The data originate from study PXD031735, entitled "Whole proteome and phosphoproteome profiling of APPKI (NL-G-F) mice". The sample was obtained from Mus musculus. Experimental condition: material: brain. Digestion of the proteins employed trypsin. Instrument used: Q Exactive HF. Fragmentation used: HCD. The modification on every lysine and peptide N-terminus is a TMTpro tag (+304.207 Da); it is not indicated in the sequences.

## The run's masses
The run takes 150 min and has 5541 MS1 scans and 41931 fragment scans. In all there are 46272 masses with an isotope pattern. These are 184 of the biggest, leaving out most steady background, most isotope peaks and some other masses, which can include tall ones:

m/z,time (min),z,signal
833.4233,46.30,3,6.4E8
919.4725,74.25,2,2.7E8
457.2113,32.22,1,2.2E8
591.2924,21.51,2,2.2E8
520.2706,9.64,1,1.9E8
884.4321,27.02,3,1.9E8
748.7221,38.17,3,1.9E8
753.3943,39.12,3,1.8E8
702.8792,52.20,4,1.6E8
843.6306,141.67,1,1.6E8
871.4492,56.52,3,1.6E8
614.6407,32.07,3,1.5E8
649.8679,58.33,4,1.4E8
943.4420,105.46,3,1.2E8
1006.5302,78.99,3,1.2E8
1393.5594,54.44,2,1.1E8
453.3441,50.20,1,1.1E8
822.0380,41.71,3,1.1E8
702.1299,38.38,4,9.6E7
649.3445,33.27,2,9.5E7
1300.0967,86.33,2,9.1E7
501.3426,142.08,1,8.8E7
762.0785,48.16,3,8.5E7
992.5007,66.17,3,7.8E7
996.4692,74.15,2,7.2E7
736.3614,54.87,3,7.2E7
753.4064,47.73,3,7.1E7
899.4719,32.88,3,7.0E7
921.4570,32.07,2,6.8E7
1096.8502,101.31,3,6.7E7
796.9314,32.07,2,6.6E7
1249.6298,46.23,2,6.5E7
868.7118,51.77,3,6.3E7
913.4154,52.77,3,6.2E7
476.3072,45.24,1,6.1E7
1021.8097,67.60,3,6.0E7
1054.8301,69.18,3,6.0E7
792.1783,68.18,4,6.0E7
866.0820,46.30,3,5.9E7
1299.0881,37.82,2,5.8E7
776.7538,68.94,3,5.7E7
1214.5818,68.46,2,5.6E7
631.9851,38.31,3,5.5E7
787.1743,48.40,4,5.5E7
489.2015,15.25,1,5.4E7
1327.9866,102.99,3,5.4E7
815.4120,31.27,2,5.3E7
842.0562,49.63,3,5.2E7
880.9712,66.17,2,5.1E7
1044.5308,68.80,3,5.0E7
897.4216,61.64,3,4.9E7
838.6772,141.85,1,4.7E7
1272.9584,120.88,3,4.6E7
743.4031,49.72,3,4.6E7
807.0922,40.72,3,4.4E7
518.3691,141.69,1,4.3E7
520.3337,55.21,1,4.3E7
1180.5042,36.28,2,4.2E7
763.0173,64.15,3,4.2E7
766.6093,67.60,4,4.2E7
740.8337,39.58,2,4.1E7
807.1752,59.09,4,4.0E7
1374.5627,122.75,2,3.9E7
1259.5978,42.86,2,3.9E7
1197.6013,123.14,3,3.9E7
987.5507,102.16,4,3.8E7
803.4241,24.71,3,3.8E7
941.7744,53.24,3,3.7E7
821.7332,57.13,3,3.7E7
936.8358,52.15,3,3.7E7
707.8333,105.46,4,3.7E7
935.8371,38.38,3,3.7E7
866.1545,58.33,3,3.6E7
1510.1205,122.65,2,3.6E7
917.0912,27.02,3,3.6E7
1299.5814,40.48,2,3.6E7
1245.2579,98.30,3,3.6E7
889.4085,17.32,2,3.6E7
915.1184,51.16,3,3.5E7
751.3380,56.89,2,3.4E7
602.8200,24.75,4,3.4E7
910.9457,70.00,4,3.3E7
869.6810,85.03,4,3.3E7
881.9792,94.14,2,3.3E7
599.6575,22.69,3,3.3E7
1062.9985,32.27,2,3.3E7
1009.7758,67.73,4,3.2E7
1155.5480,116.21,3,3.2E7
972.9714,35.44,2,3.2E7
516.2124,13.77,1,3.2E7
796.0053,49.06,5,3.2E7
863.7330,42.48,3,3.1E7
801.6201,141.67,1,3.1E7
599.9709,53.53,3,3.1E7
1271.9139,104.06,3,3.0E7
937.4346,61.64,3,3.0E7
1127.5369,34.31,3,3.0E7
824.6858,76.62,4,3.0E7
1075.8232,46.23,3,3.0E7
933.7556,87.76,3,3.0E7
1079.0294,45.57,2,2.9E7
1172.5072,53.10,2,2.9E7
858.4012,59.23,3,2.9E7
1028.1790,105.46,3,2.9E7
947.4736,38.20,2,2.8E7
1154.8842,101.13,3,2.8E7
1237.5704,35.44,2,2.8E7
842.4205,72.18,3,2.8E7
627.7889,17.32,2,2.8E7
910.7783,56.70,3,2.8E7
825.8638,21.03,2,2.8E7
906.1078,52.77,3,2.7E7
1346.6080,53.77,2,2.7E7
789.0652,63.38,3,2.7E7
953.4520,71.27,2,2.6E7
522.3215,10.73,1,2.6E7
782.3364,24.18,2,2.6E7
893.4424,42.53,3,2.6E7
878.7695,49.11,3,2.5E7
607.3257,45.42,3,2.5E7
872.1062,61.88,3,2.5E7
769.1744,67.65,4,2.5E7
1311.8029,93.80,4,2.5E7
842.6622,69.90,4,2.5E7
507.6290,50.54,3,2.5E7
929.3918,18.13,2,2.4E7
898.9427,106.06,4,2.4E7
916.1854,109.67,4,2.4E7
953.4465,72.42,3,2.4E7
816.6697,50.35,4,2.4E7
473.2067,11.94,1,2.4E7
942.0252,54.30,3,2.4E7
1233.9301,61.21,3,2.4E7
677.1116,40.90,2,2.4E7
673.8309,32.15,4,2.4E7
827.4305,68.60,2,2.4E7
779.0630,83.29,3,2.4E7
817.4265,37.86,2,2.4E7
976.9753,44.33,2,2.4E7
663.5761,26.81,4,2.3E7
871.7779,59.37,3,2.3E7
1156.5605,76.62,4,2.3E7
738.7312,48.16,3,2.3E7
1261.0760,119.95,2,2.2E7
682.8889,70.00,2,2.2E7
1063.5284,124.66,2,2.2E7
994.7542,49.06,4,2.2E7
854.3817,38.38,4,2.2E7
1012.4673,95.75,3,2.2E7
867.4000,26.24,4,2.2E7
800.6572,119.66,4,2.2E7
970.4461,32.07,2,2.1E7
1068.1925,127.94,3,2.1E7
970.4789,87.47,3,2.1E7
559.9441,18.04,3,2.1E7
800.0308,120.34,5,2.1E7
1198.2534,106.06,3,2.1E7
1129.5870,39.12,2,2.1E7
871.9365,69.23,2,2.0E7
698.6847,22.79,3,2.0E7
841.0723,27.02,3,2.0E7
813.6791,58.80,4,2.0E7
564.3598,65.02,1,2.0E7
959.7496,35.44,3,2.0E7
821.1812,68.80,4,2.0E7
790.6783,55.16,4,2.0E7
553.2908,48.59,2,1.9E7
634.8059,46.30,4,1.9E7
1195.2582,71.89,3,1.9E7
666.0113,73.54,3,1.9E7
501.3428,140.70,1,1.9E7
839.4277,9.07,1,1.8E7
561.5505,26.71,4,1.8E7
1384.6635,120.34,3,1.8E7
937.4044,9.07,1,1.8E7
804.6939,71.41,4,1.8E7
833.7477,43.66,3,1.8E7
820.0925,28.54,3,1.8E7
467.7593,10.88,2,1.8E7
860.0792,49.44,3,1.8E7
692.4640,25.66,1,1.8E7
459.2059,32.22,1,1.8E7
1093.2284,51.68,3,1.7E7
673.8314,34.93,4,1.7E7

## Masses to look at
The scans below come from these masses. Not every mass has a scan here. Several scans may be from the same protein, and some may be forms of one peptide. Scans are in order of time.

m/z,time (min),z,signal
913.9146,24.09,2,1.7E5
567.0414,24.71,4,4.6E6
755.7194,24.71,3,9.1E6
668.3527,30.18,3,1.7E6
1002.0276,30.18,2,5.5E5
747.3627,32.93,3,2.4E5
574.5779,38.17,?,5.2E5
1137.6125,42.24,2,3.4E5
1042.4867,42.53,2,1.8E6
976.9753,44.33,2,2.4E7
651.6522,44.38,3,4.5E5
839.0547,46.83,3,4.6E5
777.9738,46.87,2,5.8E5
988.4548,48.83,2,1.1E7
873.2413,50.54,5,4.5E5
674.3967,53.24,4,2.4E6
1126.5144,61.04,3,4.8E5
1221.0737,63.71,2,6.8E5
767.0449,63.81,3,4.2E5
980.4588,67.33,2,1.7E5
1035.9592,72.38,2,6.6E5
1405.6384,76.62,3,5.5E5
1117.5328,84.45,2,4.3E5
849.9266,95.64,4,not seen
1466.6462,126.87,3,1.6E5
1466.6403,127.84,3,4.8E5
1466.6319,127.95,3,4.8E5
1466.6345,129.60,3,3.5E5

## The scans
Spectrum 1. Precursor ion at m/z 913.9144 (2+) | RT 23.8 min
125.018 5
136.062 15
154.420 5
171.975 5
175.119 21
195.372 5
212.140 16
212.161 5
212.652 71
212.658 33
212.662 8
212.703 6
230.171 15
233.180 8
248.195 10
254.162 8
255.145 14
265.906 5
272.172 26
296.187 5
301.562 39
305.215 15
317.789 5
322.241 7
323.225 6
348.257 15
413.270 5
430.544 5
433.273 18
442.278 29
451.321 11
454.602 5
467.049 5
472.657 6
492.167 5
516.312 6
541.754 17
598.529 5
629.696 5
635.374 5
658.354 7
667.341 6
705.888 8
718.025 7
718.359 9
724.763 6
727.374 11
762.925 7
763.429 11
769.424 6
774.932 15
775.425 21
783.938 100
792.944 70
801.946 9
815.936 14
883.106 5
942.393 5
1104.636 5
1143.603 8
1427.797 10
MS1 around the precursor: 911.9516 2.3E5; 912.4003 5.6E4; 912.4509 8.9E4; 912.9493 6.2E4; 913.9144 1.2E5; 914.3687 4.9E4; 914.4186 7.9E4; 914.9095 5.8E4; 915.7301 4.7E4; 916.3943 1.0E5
Call: QM[+15.9949]S[+79.9663]VRS[+79.9663]SEGIPR (80%) or QM[+15.9949]S[+79.9663]VRSS[+79.9663]EGIPR (5%)
Protein: Breast carcinoma-amplified sequence 1 homolog (Bcas1, Q80YN3)
Peak identities (best match): y1+ 175.119 | y2-H2O+ 254.162 | y2-NH3+ 255.145 | y2+ 272.172 | intact tag 305.215 | b1+ 433.273 | y4+ 442.278 | b2-CH4SO+ 516.312 | y6+ 658.354 | y7-H3PO4+ 727.374

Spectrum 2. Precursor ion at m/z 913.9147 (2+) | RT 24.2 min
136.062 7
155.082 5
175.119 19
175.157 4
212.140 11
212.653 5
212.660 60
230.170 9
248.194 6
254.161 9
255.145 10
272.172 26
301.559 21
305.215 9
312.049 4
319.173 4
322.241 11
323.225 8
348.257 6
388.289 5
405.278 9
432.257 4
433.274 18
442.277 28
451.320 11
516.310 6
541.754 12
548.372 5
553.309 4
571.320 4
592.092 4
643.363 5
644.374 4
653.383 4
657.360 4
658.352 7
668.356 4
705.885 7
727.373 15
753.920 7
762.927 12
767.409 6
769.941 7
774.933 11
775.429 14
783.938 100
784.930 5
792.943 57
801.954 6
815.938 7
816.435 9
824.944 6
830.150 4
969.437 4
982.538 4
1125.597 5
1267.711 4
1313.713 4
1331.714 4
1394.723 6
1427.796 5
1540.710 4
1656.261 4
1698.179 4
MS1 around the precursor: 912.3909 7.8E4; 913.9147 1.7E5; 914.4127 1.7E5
Call: QM[+15.9949]S[+79.9663]VRS[+79.9663]SEGIPR (80%) or QM[+15.9949]S[+79.9663]VRSS[+79.9663]EGIPR (15%)
Protein: Breast carcinoma-amplified sequence 1 homolog (Bcas1, Q80YN3)
Peak identities (best match): y1+ 175.119 | y2-H2O+ 254.161 | y2-NH3+ 255.145 | y2+ 272.172 | intact tag 305.215 | a1+ 405.278 | b1+ 433.274 | y4+ 442.277 | b2-CH4SO+ 516.310 | y5-H2O+ 553.309 | y5+ 571.320 | y6+ 658.352 | y7-H3PO4+ 727.373 | y9-H3PO4+ 982.538

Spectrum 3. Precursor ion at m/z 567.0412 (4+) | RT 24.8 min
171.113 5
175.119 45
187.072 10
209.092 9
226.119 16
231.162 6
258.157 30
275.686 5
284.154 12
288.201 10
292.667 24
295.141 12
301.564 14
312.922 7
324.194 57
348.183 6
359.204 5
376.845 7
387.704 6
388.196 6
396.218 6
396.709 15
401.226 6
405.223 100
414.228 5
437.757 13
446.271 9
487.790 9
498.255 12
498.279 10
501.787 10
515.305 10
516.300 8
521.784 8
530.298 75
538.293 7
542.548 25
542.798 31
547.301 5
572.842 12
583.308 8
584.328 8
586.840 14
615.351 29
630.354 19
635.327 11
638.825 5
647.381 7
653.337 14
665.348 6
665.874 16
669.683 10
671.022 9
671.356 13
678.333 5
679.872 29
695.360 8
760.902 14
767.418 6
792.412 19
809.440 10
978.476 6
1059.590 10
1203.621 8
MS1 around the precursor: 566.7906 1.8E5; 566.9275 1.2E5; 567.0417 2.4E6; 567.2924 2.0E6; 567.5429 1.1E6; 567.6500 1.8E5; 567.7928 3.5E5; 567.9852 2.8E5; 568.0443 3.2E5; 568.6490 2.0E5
Call: RADLNQGIGEPQS[+79.9663]PSRR (99%)
Protein: EF-hand domain-containing protein D2 (Efhd2, Q9D8Y0)
Peak identities: GI internal 171.113 | y1+ 175.119 | AD internal 187.072 | PQ internal 226.119 | b1++ 231.162 | y4++ 258.157 | y5-H3PO4++ 292.667 | b3++ 324.194 | y3-NH3+ 401.226 | y7-H3PO4++ 405.223 | b5++ 437.757 | y9-H3PO4++ 498.255 | y4-NH3+ 498.279 | b6++ 501.787 | y4+ 515.305 | b7-NH3++ 521.784 | b7++ 530.298 | precursor-H3PO4++++ 542.548 | precursor-H3PO4++++ isotope 542.798 | y11-H3PO4++ 583.308 | y5-H3PO4+ 584.328 | b8++ 586.840 | b9++ 615.351 | b3-NH3+ 630.354 | b3+ 647.381 | b10-NH3++ 671.356 | b10++ 679.872 | y14-H3PO4++ 760.902 | y7-H3PO4+ 809.440 | b7+ 1059.590

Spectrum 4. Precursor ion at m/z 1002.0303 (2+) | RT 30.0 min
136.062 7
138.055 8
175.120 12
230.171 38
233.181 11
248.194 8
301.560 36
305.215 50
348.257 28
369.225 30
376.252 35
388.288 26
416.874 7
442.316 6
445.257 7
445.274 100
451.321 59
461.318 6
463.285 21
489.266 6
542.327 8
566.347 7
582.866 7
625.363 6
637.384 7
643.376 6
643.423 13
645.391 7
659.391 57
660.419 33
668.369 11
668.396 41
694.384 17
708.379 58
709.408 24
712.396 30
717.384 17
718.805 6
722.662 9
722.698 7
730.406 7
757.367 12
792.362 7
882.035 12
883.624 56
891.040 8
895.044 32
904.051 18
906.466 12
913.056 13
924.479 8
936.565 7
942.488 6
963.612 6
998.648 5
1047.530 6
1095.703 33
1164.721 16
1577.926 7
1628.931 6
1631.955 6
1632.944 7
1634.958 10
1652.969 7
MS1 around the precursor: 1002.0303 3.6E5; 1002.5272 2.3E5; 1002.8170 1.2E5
Call: ASPT[+79.9663]S[+79.9663]PDKK (85%) or AS[+79.9663]PTS[+79.9663]PDKK (5%)
Protein: Guanine nucleotide exchange factor DBS (Mcf2l, E9PXE2)
Peak identities (best match): intact tag 305.215 | a1+ 348.257 | b1+ 376.252 | b2-H2O+ 445.274 | y1+ 451.321 | b2+ 463.285 | b3-H2O+ 542.327 | y5-H3PO4++ 582.866 | b4-H3PO4+ 643.376 | PDK internal 645.391 | y2+ 883.624 | y3+ 998.648 | y4+ 1095.703 | y5-H3PO4+ 1164.721

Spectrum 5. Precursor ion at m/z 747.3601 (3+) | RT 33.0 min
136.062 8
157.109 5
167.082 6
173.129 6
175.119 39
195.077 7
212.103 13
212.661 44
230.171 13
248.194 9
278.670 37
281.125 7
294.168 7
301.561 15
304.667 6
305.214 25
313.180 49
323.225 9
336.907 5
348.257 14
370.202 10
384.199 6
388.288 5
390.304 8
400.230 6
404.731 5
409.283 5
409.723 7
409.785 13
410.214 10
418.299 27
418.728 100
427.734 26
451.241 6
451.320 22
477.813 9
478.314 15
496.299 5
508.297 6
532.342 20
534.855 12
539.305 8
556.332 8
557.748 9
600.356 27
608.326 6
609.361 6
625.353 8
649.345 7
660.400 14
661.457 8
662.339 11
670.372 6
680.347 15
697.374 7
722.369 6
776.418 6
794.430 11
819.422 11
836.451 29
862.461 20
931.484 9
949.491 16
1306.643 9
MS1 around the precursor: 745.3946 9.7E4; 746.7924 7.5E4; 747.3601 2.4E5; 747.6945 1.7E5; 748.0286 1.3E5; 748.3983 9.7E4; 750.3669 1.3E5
Call: LNQSDSIEDPNS[+79.9663]PAGRR (99%)
Protein: Protein Hook homolog 3 (Hook3, Q8BUK6)
Peak identities: y1-H2O+ 157.109 | y1+ 175.119 | PN internal 212.103 | y5++ 278.670 | intact tag 305.214 | y6-H3PO4++ 313.180 | y7-H3PO4++ 370.202 | a1+ 390.304 | b1+ 418.299 | y8-H3PO4++ 418.728 | b2+ 532.342 | y5-NH3+ 539.305 | y5+ 556.332 | y6-H3PO4+ 625.353 | b3+ 660.400 | y8-H3PO4+ 836.451 | b5+ 862.461 | b6-H2O+ 931.484 | b6+ 949.491 | b9+ 1306.643

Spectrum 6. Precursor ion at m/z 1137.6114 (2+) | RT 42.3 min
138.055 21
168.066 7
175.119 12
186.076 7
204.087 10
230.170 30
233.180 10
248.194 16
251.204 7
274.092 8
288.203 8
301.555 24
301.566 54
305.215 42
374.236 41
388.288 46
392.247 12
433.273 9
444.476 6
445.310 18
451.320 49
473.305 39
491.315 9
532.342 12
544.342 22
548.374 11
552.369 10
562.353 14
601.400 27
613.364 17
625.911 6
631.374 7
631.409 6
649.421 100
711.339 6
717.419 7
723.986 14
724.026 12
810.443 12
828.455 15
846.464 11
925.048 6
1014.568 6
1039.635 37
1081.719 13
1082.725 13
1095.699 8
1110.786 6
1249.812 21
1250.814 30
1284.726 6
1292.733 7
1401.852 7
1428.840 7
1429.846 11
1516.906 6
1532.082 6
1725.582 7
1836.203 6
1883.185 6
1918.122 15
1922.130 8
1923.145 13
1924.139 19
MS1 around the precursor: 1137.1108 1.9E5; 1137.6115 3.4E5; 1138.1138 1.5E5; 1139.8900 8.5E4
Call: SVAS[+79.9663]S[+79.9663]QPAKPTK picked at isotope +1 (80%) or S[+79.9663]VASS[+79.9663]QPAKPTK picked at isotope +1 (15%)
Protein: Tight junction protein 1 (Tjp1, P39447)
Peak identities (best match): intact tag 305.215 | b1+ 392.247 | y1+ 451.320 | b2-H2O+ 473.305 | b2+ 491.315 | b3-H2O+ 544.342 | y2+ 552.369 | b3+ 562.353 | PAK internal 601.400 | b4-H3PO4+ 631.374 | y3-H2O+ 631.409 | y3+ 649.421 | b4-H2O+ 711.339 | y4+ 1081.719 | y4+ isotope 1082.725 | y6+ 1249.812 | y6+ isotope 1250.814

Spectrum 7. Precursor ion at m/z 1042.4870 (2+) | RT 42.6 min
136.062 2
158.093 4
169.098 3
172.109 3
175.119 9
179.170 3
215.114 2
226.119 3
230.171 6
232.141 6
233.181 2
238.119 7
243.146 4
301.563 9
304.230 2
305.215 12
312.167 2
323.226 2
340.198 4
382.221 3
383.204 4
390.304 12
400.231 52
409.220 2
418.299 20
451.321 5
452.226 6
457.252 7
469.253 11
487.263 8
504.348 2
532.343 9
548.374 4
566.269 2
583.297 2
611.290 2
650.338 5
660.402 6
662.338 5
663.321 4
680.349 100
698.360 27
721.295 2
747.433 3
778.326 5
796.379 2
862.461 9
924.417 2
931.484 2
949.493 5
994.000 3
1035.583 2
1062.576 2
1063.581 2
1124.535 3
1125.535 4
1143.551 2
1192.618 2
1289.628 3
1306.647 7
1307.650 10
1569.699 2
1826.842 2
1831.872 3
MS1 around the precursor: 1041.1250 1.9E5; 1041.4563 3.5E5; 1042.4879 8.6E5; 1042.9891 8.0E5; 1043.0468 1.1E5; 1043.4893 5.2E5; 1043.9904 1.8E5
Compared with scan 5, this peptide measures about 156.10 Da lighter. Recurring here: that scan's b1+, b2+, b3+, b5+, b6+, b9+ and y1+. Shifted by that mass: that scan's y5+ to 400.231 (y4+ here).
Call: LNQSDSIEDPNS[+79.9663]PAGR (99%)
Protein: Protein Hook homolog 3 (Hook3, Q8BUK6)
Peak identities: y1-NH3+ 158.093 | PA internal 169.098 | y1+ 175.119 | y2-NH3+ 215.114 | PAG internal 226.119 | y2+ 232.141 | intact tag 305.215 | y4-H2O+ 382.221 | y4-NH3+ 383.204 | a1+ 390.304 | y4+ 400.231 | b1+ 418.299 | y5-H3PO4+ 469.253 | a2+ 504.348 | b2+ 532.343 | y6-H3PO4+ 583.297 | b3+ 660.402 | y7-H3PO4+ 680.349 | b4+ 747.433 | y7+ 778.326 | b5+ 862.461 | y9-H3PO4+ 924.417 | b6-H2O+ 931.484 | b6+ 949.493 | b7+ 1062.576 | b7+ isotope 1063.581 | y11-H3PO4+ 1124.535 | y11-H3PO4+ isotope 1125.535 | b9-NH3+ 1289.628 | b9+ 1306.647 | b9+ isotope 1307.650

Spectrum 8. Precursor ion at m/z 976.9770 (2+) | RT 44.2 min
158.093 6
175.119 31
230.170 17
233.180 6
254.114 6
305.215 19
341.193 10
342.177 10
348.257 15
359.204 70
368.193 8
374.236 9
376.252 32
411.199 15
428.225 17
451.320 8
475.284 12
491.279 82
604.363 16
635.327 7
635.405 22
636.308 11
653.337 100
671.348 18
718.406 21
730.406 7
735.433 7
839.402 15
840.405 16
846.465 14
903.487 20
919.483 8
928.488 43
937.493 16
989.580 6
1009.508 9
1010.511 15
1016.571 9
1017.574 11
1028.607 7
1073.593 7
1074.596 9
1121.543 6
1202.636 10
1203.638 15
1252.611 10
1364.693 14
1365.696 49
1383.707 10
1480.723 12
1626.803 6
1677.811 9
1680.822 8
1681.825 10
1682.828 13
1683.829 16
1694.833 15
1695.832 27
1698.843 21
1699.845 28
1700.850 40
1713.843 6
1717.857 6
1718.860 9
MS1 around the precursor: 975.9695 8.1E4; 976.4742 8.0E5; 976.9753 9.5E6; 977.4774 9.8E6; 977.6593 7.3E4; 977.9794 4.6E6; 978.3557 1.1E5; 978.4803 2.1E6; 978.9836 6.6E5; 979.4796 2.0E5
Call: ADLNQGIGEPQS[+79.9663]PSR (99%)
Protein: EF-hand domain-containing protein D2 (Efhd2, Q9D8Y0)
Peak identities: y1-NH3+ 158.093 | y1+ 175.119 | intact tag 305.215 | y3-H2O+ 341.193 | y3-NH3+ 342.177 | a1+ 348.257 | y3+ 359.204 | b1+ 376.252 | y4-H3PO4+ 428.225 | b2+ 491.279 | b3+ 604.363 | y6-H3PO4+ 653.337 | b4+ 718.406 | y8-H3PO4+ 839.402 | y8-H3PO4+ isotope 840.405 | b5+ 846.465 | b6+ 903.487 | y10-H3PO4+ 1009.508 | b7+ 1016.571 | b7+ isotope 1017.574 | b8+ 1073.593 | b8+ isotope 1074.596 | b9+ 1202.636 | y13-H3PO4+ 1364.693

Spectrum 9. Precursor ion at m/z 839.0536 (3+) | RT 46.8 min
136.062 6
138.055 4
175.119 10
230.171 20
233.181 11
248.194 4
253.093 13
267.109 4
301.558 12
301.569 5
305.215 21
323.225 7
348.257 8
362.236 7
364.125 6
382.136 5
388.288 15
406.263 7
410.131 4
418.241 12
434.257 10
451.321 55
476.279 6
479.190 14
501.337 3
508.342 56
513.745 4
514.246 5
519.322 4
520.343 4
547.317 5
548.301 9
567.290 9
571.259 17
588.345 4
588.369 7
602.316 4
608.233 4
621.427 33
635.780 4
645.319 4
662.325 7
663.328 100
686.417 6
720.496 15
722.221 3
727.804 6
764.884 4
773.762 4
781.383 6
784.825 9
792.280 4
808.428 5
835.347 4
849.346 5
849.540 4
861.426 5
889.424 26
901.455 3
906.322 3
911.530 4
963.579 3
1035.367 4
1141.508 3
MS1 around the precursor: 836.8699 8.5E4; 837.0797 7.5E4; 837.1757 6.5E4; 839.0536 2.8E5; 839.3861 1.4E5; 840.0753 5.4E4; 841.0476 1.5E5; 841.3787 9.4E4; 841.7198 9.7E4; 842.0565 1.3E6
Call: ENDPEHDES[+79.9663]DNEVLGK (99%)
Protein: Oxysterol-binding protein-related protein 8 (Osbpl8, B9EJ86)
Peak identities: HD internal 253.093 | EH internal 267.109 | intact tag 305.215 | EHD-H2O internal 364.125 | EHD internal 382.136 | a1+ 406.263 | b1+ 434.257 | y1+ 451.321 | DPEH internal 479.190 | y2+ 508.342 | b6++ 513.745 | b6++ isotope 514.246 | b2+ 548.301 | b7++ 571.259 | PEHDE internal 608.233 | y3+ 621.427 | b8++ 635.780 | b3-H2O+ 645.319 | b3+ 663.328 | y4+ 720.496 | b10-H3PO4++ 727.804 | y11-H3PO4++ 764.884 | b11-H3PO4++ 784.825 | b12-H3PO4++ 849.346 | y5+ 849.540 | a5+ 861.426 | b5+ 889.424 | y6+ 963.579 | b7+ 1141.508

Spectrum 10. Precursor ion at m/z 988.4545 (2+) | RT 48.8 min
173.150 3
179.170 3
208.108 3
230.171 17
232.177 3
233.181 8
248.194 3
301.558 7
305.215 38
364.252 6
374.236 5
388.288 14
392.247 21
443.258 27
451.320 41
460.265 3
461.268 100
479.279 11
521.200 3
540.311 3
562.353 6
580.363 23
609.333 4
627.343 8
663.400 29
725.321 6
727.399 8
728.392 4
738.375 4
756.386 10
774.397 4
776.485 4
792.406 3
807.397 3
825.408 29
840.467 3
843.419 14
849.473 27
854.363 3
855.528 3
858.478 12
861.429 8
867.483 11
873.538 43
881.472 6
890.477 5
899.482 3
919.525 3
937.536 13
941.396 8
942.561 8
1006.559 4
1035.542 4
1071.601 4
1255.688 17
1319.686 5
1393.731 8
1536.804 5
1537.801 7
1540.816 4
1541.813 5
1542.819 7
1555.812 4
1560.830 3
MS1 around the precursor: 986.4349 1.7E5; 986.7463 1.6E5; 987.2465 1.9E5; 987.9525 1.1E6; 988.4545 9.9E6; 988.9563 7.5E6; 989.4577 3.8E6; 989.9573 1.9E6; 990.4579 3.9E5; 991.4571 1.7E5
Call: SS[+79.9663]PSES[+79.9663]PLM[+15.9949]EK (95%)
Protein: Sodium-dependent phosphate transporter 1 (Slc20a1, Q61609)
Peak identities: intact tag 305.215 | a1+ 364.252 | b1+ 392.247 | y1+ 451.320 | y5-H2O++ 460.265 | b2-H3PO4+ 461.268 | y2-H2O+ 562.353 | y2+ 580.363 | y3-CH4SO+ 663.400 | b4-H2O+ 725.321 | y3+ 727.399 | b5-H3PO4+ 774.397 | y4-CH4SO+ 776.485 | b5-H2O+ 854.363 | y5-CH4SO+ 873.538 | y5-H2O+ 919.525 | y5+ 937.536 | b6-H3PO4+ 941.396 | y6-H3PO4+ 1006.559 | y9-H3PO4+ 1319.686

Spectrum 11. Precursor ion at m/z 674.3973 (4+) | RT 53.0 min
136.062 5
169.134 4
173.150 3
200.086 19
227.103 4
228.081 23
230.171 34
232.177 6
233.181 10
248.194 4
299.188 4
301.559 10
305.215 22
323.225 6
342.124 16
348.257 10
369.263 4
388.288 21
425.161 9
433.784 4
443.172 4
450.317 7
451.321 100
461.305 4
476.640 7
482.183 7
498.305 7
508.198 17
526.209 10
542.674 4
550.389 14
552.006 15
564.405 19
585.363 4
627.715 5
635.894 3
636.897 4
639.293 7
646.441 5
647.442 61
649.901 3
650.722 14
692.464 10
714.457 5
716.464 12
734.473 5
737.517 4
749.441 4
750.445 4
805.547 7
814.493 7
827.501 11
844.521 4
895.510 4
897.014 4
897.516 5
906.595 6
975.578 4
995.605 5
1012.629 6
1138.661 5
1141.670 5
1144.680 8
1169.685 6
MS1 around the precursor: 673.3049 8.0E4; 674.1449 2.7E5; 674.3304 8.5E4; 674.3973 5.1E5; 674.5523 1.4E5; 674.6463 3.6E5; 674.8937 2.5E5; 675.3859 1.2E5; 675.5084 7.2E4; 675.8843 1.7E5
Call: KEEKPEVQS[+79.9663]PVK (99%)
Protein: (E3-independent) E2 ubiquitin-conjugating enzyme UBE2O (Ube2o, Q6ZPJ3)
Peak identities: PE internal 227.103 | intact tag 305.215 | b1++ 369.263 | b2++ 433.784 | y1+ 451.321 | b4+++ 476.640 | b3++ 498.305 | y2+ 550.389 | b6+++ 552.006 | b8+++ 627.715 | y3+ 647.442 | precursor-H3PO4++++ 649.901 | b4++ 714.457 | y4-H3PO4+ 716.464 | b1+ 737.517 | b6++ 827.501 | y5-H3PO4+ 844.521 | b9-H3PO4++ 975.578 | b3+ 995.605 | y8-H3PO4+ 1169.685

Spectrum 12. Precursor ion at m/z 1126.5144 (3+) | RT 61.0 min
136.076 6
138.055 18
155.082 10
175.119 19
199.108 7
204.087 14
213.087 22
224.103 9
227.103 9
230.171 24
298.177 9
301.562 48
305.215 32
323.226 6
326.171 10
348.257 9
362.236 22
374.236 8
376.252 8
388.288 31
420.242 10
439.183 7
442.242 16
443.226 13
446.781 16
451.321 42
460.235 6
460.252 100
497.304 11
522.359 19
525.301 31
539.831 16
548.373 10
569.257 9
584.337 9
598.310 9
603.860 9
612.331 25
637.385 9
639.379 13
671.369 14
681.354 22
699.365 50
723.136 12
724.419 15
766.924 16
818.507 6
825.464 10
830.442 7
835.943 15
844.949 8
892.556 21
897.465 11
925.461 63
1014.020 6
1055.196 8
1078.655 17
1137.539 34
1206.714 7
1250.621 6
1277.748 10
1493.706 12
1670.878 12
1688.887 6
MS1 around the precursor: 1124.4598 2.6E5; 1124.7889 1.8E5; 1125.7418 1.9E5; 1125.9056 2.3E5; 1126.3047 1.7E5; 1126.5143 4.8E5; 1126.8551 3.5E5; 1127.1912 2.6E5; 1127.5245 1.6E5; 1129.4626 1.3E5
Call: GYSSPEPDIQDSS[+79.9663]GS[+79.9663]EAQSVKPSTR (60%) or GYSSPEPDIQDS[+79.9663]SGS[+79.9663]EAQSVKPSTR (25%)
Protein: Oxysterol-binding protein-related protein 8 (Osbpl8, B9EJ86)
Peak identities (best match): imm Y 136.076 | y1+ 175.119 | PE-CO internal 199.108 | PD internal 213.087 | PE internal 227.103 | intact tag 305.215 | PDI internal 326.171 | b1+ 362.236 | PEPD internal 439.183 | y4-H2O+ 442.242 | y4-NH3+ 443.226 | y5++ 446.781 | y4+ 460.252 | a2+ 497.304 | b2+ 525.301 | y7++ 539.831 | PDIQD internal 569.257 | a3+ 584.337 | y8++ 603.860 | b3+ 612.331 | y9++ 639.379 | a4+ 671.369 | b4-H2O+ 681.354 | b4+ 699.365 | y12-H3PO4++ 766.924 | y5+ 892.556 | a6+ 897.465 | b6+ 925.461 | y7+ 1078.655 | b8+ 1137.539 | y8+ 1206.714 | b9+ 1250.621 | y9+ 1277.748 | b11+ 1493.706

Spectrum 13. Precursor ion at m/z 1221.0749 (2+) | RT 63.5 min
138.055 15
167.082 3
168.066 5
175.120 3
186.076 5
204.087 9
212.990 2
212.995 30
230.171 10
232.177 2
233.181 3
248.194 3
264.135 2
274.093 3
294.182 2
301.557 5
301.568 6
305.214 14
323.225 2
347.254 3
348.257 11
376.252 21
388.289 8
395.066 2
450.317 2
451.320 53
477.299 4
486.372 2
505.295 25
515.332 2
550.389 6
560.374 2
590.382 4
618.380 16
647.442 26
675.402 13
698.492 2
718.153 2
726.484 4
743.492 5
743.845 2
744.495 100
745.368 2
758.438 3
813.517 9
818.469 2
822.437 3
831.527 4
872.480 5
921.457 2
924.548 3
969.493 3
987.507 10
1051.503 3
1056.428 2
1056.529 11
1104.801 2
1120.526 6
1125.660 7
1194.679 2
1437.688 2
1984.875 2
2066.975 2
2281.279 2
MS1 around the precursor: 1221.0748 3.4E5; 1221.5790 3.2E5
Call: AELGM[+15.9949]NDS[+79.9663]PS[+79.9663]QSPPVK (70%) or AELGM[+15.9949]NDS[+79.9663]PSQS[+79.9663]PPVK (30%)
Protein: Acetyl-coenzyme A synthetase, cytoplasmic (Acss2, Q9QXG4)
Peak identities (best match): PPV internal 294.182 | intact tag 305.214 | a1+ 348.257 | b1+ 376.252 | y1+ 451.320 | a2+ 477.299 | b2+ 505.295 | y2+ 550.389 | a3+ 590.382 | b3+ 618.380 | y3+ 647.442 | b4+ 675.402 | y4-H2O+ 726.484 | y4+ 744.495 | b5-CH4SO+ 758.438 | y5-H2O+ 813.517 | b5+ 822.437 | y5+ 831.527 | b6-CH4SO+ 872.480 | b7-CH4SO+ 987.507 | b7+ 1051.503 | b8-H3PO4+ 1120.526 | y8-H3PO4+ 1125.660

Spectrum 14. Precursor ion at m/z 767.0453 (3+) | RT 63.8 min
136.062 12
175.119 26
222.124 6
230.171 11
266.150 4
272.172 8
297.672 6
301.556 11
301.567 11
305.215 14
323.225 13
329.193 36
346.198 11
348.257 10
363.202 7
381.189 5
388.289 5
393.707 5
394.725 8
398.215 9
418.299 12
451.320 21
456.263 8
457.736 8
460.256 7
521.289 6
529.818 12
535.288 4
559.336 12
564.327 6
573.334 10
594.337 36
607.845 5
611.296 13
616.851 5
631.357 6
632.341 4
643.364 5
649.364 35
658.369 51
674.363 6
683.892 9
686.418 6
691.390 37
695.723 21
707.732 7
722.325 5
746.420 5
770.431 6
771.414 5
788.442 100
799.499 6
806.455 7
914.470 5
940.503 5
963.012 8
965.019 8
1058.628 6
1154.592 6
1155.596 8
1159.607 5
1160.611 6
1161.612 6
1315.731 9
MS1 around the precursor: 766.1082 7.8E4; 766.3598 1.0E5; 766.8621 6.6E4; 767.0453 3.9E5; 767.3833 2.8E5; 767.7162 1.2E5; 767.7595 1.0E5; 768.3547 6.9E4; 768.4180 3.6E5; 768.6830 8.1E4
Call: LRELAGNSST[+79.9663]PPPVS[+79.9663]PGR (75%) or LRELAGNSS[+79.9663]TPPPVS[+79.9663]PGR (15%) or LRELAGNS[+79.9663]STPPPVS[+79.9663]PGR (10%)
Protein: B-cell lymphoma/leukemia 11B (Bcl11b, Q99PV8)
Peak identities (best match): y1+ 175.119 | y6-H3PO4++ 297.672 | intact tag 305.215 | y3+ 329.193 | y7-H3PO4++ 346.198 | y8-H3PO4++ 394.725 | y4-H3PO4+ 398.215 | b1+ 418.299 | b7++ 529.818 | b8-H2O++ 564.327 | b8++ 573.334 | y6-H3PO4+ 594.337 | b9-H2O++ 607.845 | b9++ 616.851 | b10-H3PO4++ 658.369 | b3-NH3+ 686.418 | y7-H3PO4+ 691.390 | y8-H3PO4+ 788.442 | b4-NH3+ 799.499 | b7+ 1058.628 | b10-H3PO4+ 1315.731

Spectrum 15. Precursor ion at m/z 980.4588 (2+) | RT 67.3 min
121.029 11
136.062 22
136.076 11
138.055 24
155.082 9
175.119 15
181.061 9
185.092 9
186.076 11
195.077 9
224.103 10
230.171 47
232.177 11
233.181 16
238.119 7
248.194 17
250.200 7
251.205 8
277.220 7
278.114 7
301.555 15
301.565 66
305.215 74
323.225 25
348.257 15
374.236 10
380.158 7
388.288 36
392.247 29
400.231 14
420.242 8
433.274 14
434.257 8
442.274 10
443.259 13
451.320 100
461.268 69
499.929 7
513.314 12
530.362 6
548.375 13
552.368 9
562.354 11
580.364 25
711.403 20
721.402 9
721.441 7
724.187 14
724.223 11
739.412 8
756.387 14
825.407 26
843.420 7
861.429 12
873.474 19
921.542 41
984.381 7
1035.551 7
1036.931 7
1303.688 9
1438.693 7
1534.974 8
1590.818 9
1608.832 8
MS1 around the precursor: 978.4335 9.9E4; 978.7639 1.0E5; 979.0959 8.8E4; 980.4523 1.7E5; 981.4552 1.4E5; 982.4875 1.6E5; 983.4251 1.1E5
Compared with scan 10, the neutral mass is about 15.99 Da lighter. The peaks in common include that scan's b1+, y1+ and y2+. Shifted by that mass: that scan's y3+ to 711.403, y5+ to 921.542.
Call: SS[+79.9663]PSES[+79.9663]PLMEK (80%) or SS[+79.9663]PS[+79.9663]ESPLMEK (10%)
Protein: Sodium-dependent phosphate transporter 1 (Slc20a1, Q61609)
Peak identities (best match): intact tag 305.215 | b1+ 392.247 | y1+ 451.320 | y2-H2O+ 562.354 | y2+ 580.364 | y3+ 711.403 | y5+ 921.542 | y9-H3PO4+ 1303.688

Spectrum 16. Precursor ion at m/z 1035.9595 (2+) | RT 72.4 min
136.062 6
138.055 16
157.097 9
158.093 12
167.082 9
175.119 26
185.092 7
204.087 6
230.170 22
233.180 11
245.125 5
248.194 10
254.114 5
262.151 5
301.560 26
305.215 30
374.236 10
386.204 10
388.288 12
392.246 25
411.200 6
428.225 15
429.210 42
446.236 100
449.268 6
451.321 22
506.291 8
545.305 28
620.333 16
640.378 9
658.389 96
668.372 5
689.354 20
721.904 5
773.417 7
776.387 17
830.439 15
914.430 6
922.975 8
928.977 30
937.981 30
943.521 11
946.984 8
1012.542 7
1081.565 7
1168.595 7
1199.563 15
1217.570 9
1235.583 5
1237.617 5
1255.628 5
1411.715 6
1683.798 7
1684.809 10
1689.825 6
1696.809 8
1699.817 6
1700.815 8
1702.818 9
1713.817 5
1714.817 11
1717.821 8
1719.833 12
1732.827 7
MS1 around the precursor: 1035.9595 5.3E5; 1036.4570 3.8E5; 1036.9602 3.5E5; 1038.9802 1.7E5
Call: SGGNS[+79.9663]SSS[+79.9663]LGDIVPSSR (50%) or SGGNSSS[+79.9663]S[+79.9663]LGDIVPSSR (20%) or SGGNSS[+79.9663]SS[+79.9663]LGDIVPSSR (20%) or SGGNS[+79.9663]SS[+79.9663]SLGDIVPSSR (5%)
Protein: Voltage-dependent L-type calcium channel subunit beta-2 (Cacnb2, Q8CC27)
Peak identities (best match): PS-CO internal 157.097 | y1-NH3+ 158.093 | PS-H2O internal 167.082 | y1+ 175.119 | PS internal 185.092 | y2-NH3+ 245.125 | y2+ 262.151 | intact tag 305.215 | b1+ 392.246 | y4-H2O+ 428.225 | y4-NH3+ 429.210 | y4+ 446.236 | b2+ 449.268 | b3+ 506.291 | y5+ 545.305 | b4+ 620.333 | y6-H2O+ 640.378 | y6+ 658.389 | b5-H3PO4+ 689.354 | y7+ 773.417 | b6-H3PO4+ 776.387 | y8+ 830.439 | y9+ 943.521 | y10-H3PO4+ 1012.542

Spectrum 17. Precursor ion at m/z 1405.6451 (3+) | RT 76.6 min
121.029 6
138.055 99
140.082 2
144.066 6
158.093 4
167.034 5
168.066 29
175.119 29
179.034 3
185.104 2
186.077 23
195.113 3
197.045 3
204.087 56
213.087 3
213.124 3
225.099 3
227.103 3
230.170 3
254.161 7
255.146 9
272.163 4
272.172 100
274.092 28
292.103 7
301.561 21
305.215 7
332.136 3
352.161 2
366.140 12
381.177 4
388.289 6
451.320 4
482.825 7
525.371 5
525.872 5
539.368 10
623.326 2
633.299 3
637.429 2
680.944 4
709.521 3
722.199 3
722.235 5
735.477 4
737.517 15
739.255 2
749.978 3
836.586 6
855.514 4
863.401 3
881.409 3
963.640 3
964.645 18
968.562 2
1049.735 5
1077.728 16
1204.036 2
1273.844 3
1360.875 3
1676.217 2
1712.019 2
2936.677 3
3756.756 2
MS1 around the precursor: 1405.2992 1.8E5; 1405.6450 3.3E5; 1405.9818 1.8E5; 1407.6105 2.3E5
Call: KVQIPVSHPDPEPVS[+79.9663]DNEDDS[+79.9663]YDEEVHDPR picked at isotope +2 (45%) or KVQIPVSHPDPEPVSDNEDDS[+79.9663]Y[+79.9663]DEEVHDPR picked at isotope +2 (25%) or KVQIPVSHPDPEPVS[+79.9663]DNEDDSY[+79.9663]DEEVHDPR picked at isotope +2 (20%)
Protein: Tight junction protein 1 (Tjp1, P39447)
Peak identities (best match): y1-NH3+ 158.093 | y1+ 175.119 | y2-H2O+ 254.161 | y2-NH3+ 255.146 | y2+ 272.172 | intact tag 305.215 | VHD internal 352.161 | b3++ 482.825 | b4++ 539.368 | y5+ 623.326 | PVSHPD internal 633.299 | b6++ 637.429 | b7++ 680.944 | a1+ 709.521 | PVS[+79.9663]DNE internal 722.235 | b1+ 737.517 | b2+ 836.586 | b10++ 855.514 | y7-H2O+ 863.401 | y7+ 881.409 | b3+ 964.645 | b12++ 968.562 | a4+ 1049.735 | b4+ 1077.728 | b6+ 1273.844 | b7+ 1360.875

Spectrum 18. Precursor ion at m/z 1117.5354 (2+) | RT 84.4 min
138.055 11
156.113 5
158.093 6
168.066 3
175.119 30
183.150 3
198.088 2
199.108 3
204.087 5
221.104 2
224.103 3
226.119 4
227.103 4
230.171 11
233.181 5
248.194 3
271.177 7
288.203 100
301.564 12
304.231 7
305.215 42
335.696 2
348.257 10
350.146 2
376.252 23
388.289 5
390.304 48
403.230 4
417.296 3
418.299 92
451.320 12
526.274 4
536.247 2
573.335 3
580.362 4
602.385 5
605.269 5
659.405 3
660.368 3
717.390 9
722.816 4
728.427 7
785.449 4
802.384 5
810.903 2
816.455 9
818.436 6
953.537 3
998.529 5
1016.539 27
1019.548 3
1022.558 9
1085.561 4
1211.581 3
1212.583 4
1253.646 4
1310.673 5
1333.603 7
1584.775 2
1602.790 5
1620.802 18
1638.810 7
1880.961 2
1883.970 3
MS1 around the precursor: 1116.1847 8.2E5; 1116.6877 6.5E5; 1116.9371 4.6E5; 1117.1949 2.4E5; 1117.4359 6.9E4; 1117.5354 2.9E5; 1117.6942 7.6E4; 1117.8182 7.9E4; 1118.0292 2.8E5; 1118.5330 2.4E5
Call: LPSGS[+79.9663]GPAS[+79.9663]PTTGSAVDIR (90%)
Protein: AHNAK nucleoprotein (Ahnak, E9Q616)
Peak identities: y1-NH3+ 158.093 | y1+ 175.119 | PT internal 199.108 | GPA internal 226.119 | y2-NH3+ 271.177 | y2+ 288.203 | intact tag 305.215 | a1+ 390.304 | y3+ 403.230 | b1+ 418.299 | y5+ 573.335 | b3+ 602.385 | b4+ 659.405 | y6+ 660.368 | y7+ 717.390 | b5-H3PO4+ 728.427 | b6-H3PO4+ 785.449 | y8+ 818.436 | b8-H3PO4+ 953.537 | y10-H2O+ 998.529 | y10+ 1016.539 | y11-H3PO4+ 1085.561 | y13-H3PO4+ 1253.646 | y14-H3PO4+ 1310.673

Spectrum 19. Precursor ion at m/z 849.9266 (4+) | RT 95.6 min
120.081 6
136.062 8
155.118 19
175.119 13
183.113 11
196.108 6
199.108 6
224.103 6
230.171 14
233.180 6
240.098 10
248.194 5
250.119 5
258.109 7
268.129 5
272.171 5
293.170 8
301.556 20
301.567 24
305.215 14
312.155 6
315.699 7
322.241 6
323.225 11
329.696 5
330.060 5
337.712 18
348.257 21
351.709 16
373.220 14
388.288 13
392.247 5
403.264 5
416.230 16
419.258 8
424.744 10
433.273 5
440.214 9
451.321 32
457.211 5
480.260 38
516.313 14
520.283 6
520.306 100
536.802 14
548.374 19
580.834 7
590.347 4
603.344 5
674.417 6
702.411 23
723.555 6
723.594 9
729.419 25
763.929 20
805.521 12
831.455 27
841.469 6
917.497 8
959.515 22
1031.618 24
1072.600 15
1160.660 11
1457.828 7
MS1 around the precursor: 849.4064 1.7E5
Call: NM[+15.9949]TVEQLLTGS[+79.9663]PTS[+79.9663]PTVEPEKPTR (40%) or NM[+15.9949]T[+79.9663]VEQLLTGSPTS[+79.9663]PTVEPEKPTR (25%) or NM[+15.9949]TVEQLLTGSPT[+79.9663]S[+79.9663]PTVEPEKPTR (10%) or NM[+15.9949]TVEQLLT[+79.9663]GSPTS[+79.9663]PTVEPEKPTR (10%)
Protein: (E3-independent) E2 ubiquitin-conjugating enzyme UBE2O (Ube2o, Q6ZPJ3)
Peak identities (best match): y1+ 175.119 | intact tag 305.215 | y3+ 373.220 | y4++ 403.264 | b1+ 419.258 | y6++ 516.313 | y7++ 580.834 | b3-CH4SO+ 603.344 | b4-CH4SO+ 702.411 | y10++ 729.419 | y11-H3PO4++ 763.929 | y4+ 805.521 | b5-CH4SO+ 831.455 | b6-CH4SO+ 959.515 | y6+ 1031.618 | b7-CH4SO+ 1072.600 | y7+ 1160.660 | y10+ 1457.828

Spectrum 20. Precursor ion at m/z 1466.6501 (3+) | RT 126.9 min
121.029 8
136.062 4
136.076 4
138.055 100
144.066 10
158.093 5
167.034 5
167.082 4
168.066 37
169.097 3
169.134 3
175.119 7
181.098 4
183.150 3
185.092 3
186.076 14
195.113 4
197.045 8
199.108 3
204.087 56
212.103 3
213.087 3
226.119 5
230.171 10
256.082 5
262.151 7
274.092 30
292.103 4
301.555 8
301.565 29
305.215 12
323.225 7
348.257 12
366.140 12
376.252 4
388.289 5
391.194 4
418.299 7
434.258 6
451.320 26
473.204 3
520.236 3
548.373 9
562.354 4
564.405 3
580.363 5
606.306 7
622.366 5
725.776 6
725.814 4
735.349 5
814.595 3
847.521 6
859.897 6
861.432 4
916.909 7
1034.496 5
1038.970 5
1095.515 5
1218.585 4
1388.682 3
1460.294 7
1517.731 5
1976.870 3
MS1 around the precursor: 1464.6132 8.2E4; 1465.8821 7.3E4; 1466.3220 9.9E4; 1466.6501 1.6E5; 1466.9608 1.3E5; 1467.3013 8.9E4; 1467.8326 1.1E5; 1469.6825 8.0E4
Call: EGDELGEGERPEDDTAAIELS[+79.9663]S[+79.9663]DEAVEVEEVIEESR picked at isotope +1 (40%) or EGDELGEGERPEDDT[+79.9663]AAIELSS[+79.9663]DEAVEVEEVIEESR picked at isotope +1 (25%) or EGDELGEGERPEDDT[+79.9663]AAIELS[+79.9663]SDEAVEVEEVIEESR picked at isotope +1 (25%)
Protein: Caveolae-associated protein 1 (Cavin1, O54724)
Peak identities (best match): y1-NH3+ 158.093 | y1+ 175.119 | y2+ 262.151 | intact tag 305.215 | y3+ 391.194 | b1+ 434.258 | y4+ 520.236 | b3+ 606.306 | b4+ 735.349 | y7+ 861.432 | b14++ 916.909 | b7+ 1034.496 | y10+ 1218.585 | y12+ 1388.682 | precursor-H2O+++ 1460.294 | y13+ 1517.731

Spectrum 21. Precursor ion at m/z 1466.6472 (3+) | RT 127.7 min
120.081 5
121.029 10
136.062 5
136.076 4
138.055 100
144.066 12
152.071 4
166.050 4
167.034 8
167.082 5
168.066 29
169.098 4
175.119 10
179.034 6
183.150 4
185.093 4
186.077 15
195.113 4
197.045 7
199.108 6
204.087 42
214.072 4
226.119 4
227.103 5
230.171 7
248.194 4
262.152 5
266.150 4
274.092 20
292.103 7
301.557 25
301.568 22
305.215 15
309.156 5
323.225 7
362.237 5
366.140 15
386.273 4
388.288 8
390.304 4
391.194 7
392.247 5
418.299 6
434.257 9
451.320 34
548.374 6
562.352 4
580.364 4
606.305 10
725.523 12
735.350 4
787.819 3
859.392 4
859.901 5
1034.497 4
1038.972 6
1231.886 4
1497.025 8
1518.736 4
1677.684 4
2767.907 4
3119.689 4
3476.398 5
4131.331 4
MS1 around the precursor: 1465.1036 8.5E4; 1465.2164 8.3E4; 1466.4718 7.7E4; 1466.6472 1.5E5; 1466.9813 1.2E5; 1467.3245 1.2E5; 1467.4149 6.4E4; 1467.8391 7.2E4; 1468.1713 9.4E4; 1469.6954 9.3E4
Call: EGDELGEGERPEDDTAAIELS[+79.9663]S[+79.9663]DEAVEVEEVIEESR picked at isotope +1 (30%) or EGDELGEGERPEDDT[+79.9663]AAIELSS[+79.9663]DEAVEVEEVIEESR picked at isotope +1 (15%) or EGDELGEGERPEDDT[+79.9663]AAIELS[+79.9663]SDEAVEVEEVIEESR picked at isotope +1 (15%)
Protein: Caveolae-associated protein 1 (Cavin1, O54724), if the peptide is right
Peak identities (best match): y1+ 175.119 | y2+ 262.152 | intact tag 305.215 | y3+ 391.194 | b1+ 434.257 | b3+ 606.305 | b4+ 735.350 | b13++ 859.392 | b13++ isotope 859.901 | b7+ 1034.497

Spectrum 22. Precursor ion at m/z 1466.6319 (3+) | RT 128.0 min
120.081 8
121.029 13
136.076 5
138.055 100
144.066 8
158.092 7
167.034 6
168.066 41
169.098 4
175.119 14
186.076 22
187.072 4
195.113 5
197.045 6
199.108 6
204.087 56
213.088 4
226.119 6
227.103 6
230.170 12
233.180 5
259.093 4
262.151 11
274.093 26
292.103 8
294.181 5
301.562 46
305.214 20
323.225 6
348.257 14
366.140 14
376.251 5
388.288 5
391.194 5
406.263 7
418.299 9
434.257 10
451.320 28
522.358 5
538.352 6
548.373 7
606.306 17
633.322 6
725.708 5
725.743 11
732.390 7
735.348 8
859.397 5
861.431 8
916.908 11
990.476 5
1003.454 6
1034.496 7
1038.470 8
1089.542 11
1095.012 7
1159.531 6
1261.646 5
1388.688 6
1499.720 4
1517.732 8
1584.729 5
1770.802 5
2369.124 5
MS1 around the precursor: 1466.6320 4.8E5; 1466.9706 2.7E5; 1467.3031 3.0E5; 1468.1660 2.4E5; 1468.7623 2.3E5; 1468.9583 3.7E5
Call: EGDELGEGERPEDDTAAIELS[+79.9663]S[+79.9663]DEAVEVEEVIEESR picked at isotope +1 (99%)
Protein: Caveolae-associated protein 1 (Cavin1, O54724)
Peak identities: y1-NH3+ 158.092 | y1+ 175.119 | y2+ 262.151 | intact tag 305.214 | y3+ 391.194 | a1+ 406.263 | b1+ 434.257 | b3+ 606.306 | y5+ 633.322 | y6+ 732.390 | b4+ 735.348 | b13++ 859.397 | y7+ 861.431 | b14++ 916.908 | y8+ 990.476 | b7+ 1034.496 | b17++ 1038.470 | y9+ 1089.542 | b18++ 1095.012 | b19++ 1159.531 | y12+ 1388.688 | y13-H2O+ 1499.720 | y13+ 1517.732

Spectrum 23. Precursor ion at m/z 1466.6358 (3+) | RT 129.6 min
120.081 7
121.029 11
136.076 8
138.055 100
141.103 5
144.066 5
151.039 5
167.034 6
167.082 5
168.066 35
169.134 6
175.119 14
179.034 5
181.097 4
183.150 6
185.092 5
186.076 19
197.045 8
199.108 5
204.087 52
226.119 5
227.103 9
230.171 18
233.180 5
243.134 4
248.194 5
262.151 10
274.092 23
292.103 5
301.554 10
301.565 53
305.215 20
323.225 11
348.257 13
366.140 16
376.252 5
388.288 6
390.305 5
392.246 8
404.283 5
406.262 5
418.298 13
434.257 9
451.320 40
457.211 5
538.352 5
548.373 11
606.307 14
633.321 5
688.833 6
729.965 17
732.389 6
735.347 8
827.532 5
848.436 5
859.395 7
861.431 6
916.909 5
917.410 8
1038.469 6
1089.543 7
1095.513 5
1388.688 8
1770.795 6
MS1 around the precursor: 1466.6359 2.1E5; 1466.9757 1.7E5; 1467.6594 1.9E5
Call: EGDELGEGERPEDDTAAIELS[+79.9663]S[+79.9663]DEAVEVEEVIEESR picked at isotope +1 (80%) or EGDELGEGERPEDDT[+79.9663]AAIELSS[+79.9663]DEAVEVEEVIEESR picked at isotope +1 (5%) or EGDELGEGERPEDDT[+79.9663]AAIELS[+79.9663]SDEAVEVEEVIEESR picked at isotope +1 (5%)
Protein: Caveolae-associated protein 1 (Cavin1, O54724)
Peak identities (best match): y1+ 175.119 | y2+ 262.151 | intact tag 305.215 | a1+ 406.262 | b1+ 434.257 | b3+ 606.307 | y5+ 633.321 | b10++ 688.833 | y6+ 732.389 | b4+ 735.347 | b5+ 848.436 | b13++ 859.395 | y7+ 861.431 | b14++ 916.909 | b14++ isotope 917.410 | b17++ 1038.469 | y9+ 1089.543 | y12+ 1388.688

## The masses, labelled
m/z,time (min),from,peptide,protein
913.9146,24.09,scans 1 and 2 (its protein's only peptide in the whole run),QM[+15.9949]S[+79.9663]VRS[+79.9663]SEGIPR (site uncertain),Bcas1 (rests on one peptide)
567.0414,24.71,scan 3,RADLNQGIGEPQS[+79.9663]PSRR,Efhd2
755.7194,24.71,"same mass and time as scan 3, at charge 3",RADLNQGIGEPQS[+79.9663]PSRR,Efhd2
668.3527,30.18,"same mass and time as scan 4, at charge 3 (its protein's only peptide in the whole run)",ASPT[+79.9663]S[+79.9663]PDKK (site uncertain),Mcf2l (rests on one peptide)
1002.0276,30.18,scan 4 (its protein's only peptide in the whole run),ASPT[+79.9663]S[+79.9663]PDKK (site uncertain),Mcf2l (rests on one peptide)
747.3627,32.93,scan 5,LNQSDSIEDPNS[+79.9663]PAGRR,Hook3
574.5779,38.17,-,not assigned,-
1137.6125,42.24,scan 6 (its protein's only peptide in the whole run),SVAS[+79.9663]S[+79.9663]QPAKPTK picked at isotope +1 (site uncertain),Tjp1 (rests on one peptide)
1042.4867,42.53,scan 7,LNQSDSIEDPNS[+79.9663]PAGR,Hook3
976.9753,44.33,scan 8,ADLNQGIGEPQS[+79.9663]PSR,Efhd2
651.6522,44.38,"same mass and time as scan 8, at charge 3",ADLNQGIGEPQS[+79.9663]PSR,Efhd2
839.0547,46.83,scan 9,ENDPEHDES[+79.9663]DNEVLGK,Osbpl8
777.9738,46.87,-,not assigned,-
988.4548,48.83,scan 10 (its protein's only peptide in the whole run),SS[+79.9663]PSES[+79.9663]PLM[+15.9949]EK,Slc20a1 (rests on one peptide)
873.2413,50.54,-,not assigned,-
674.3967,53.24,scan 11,KEEKPEVQS[+79.9663]PVK,Ube2o
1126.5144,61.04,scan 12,GYSSPEPDIQDSS[+79.9663]GS[+79.9663]EAQSVKPSTR (site uncertain),Osbpl8
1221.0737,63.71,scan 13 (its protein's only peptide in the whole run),AELGM[+15.9949]NDS[+79.9663]PS[+79.9663]QSPPVK (site uncertain),Acss2 (rests on one peptide)
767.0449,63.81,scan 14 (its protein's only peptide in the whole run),LRELAGNSST[+79.9663]PPPVS[+79.9663]PGR (site uncertain),Bcl11b (rests on one peptide)
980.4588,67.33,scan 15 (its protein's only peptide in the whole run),SS[+79.9663]PSES[+79.9663]PLMEK (site uncertain),Slc20a1 (rests on one peptide)
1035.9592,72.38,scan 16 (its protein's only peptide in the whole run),SGGNS[+79.9663]SSS[+79.9663]LGDIVPSSR (site uncertain),Cacnb2 (rests on one peptide)
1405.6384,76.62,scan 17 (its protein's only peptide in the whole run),KVQIPVSHPDPEPVS[+79.9663]DNEDDS[+79.9663]YDEEVHDPR picked at isotope +2 (site uncertain),Tjp1 (rests on one peptide)
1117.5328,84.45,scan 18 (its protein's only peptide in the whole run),LPSGS[+79.9663]GPAS[+79.9663]PTTGSAVDIR,Ahnak (rests on one peptide)
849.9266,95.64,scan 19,NM[+15.9949]TVEQLLTGS[+79.9663]PTS[+79.9663]PTVEPEKPTR (site uncertain),Ube2o
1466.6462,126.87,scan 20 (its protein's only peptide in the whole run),EGDELGEGERPEDDTAAIELS[+79.9663]S[+79.9663]DEAVEVEEVIEESR picked at isotope +1 (site uncertain),Cavin1 (rests on one peptide)
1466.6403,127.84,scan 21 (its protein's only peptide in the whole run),EGDELGEGERPEDDTAAIELS[+79.9663]S[+79.9663]DEAVEVEEVIEESR picked at isotope +1 (only a guess),"Cavin1, if the peptide is right (rests on one peptide)"
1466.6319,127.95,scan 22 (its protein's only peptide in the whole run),EGDELGEGERPEDDTAAIELS[+79.9663]S[+79.9663]DEAVEVEEVIEESR picked at isotope +1,Cavin1 (rests on one peptide)
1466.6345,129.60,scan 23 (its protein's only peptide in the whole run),EGDELGEGERPEDDTAAIELS[+79.9663]S[+79.9663]DEAVEVEEVIEESR picked at isotope +1 (site uncertain),Cavin1 (rests on one peptide)

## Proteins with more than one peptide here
- Scans 3 and 8: 2 peptides of EF-hand domain-containing protein D2 (Efhd2, Q9D8Y0). These scans cover residues 62-78 of its 240 residues.
- Scans 5 and 7: 2 peptides of Protein Hook homolog 3 (Hook3, Q8BUK6). These scans cover residues 227-243 of its 718 residues.
- Scans 6 and 17: 2 peptides of Tight junction protein 1 (Tjp1, P39447). These scans cover residues 111-140 and 175-186 of its 1745 residues.
- Scans 9 and 12: 2 peptides of Oxysterol-binding protein-related protein 8 (Osbpl8, B9EJ86). These scans cover residues 334-349 and 796-820 of its 889 residues.
- Scans 11 and 19: 2 peptides of (E3-independent) E2 ubiquitin-conjugating enzyme UBE2O (Ube2o, Q6ZPJ3). These scans cover residues 823-846 and 885-896 of its 1288 residues.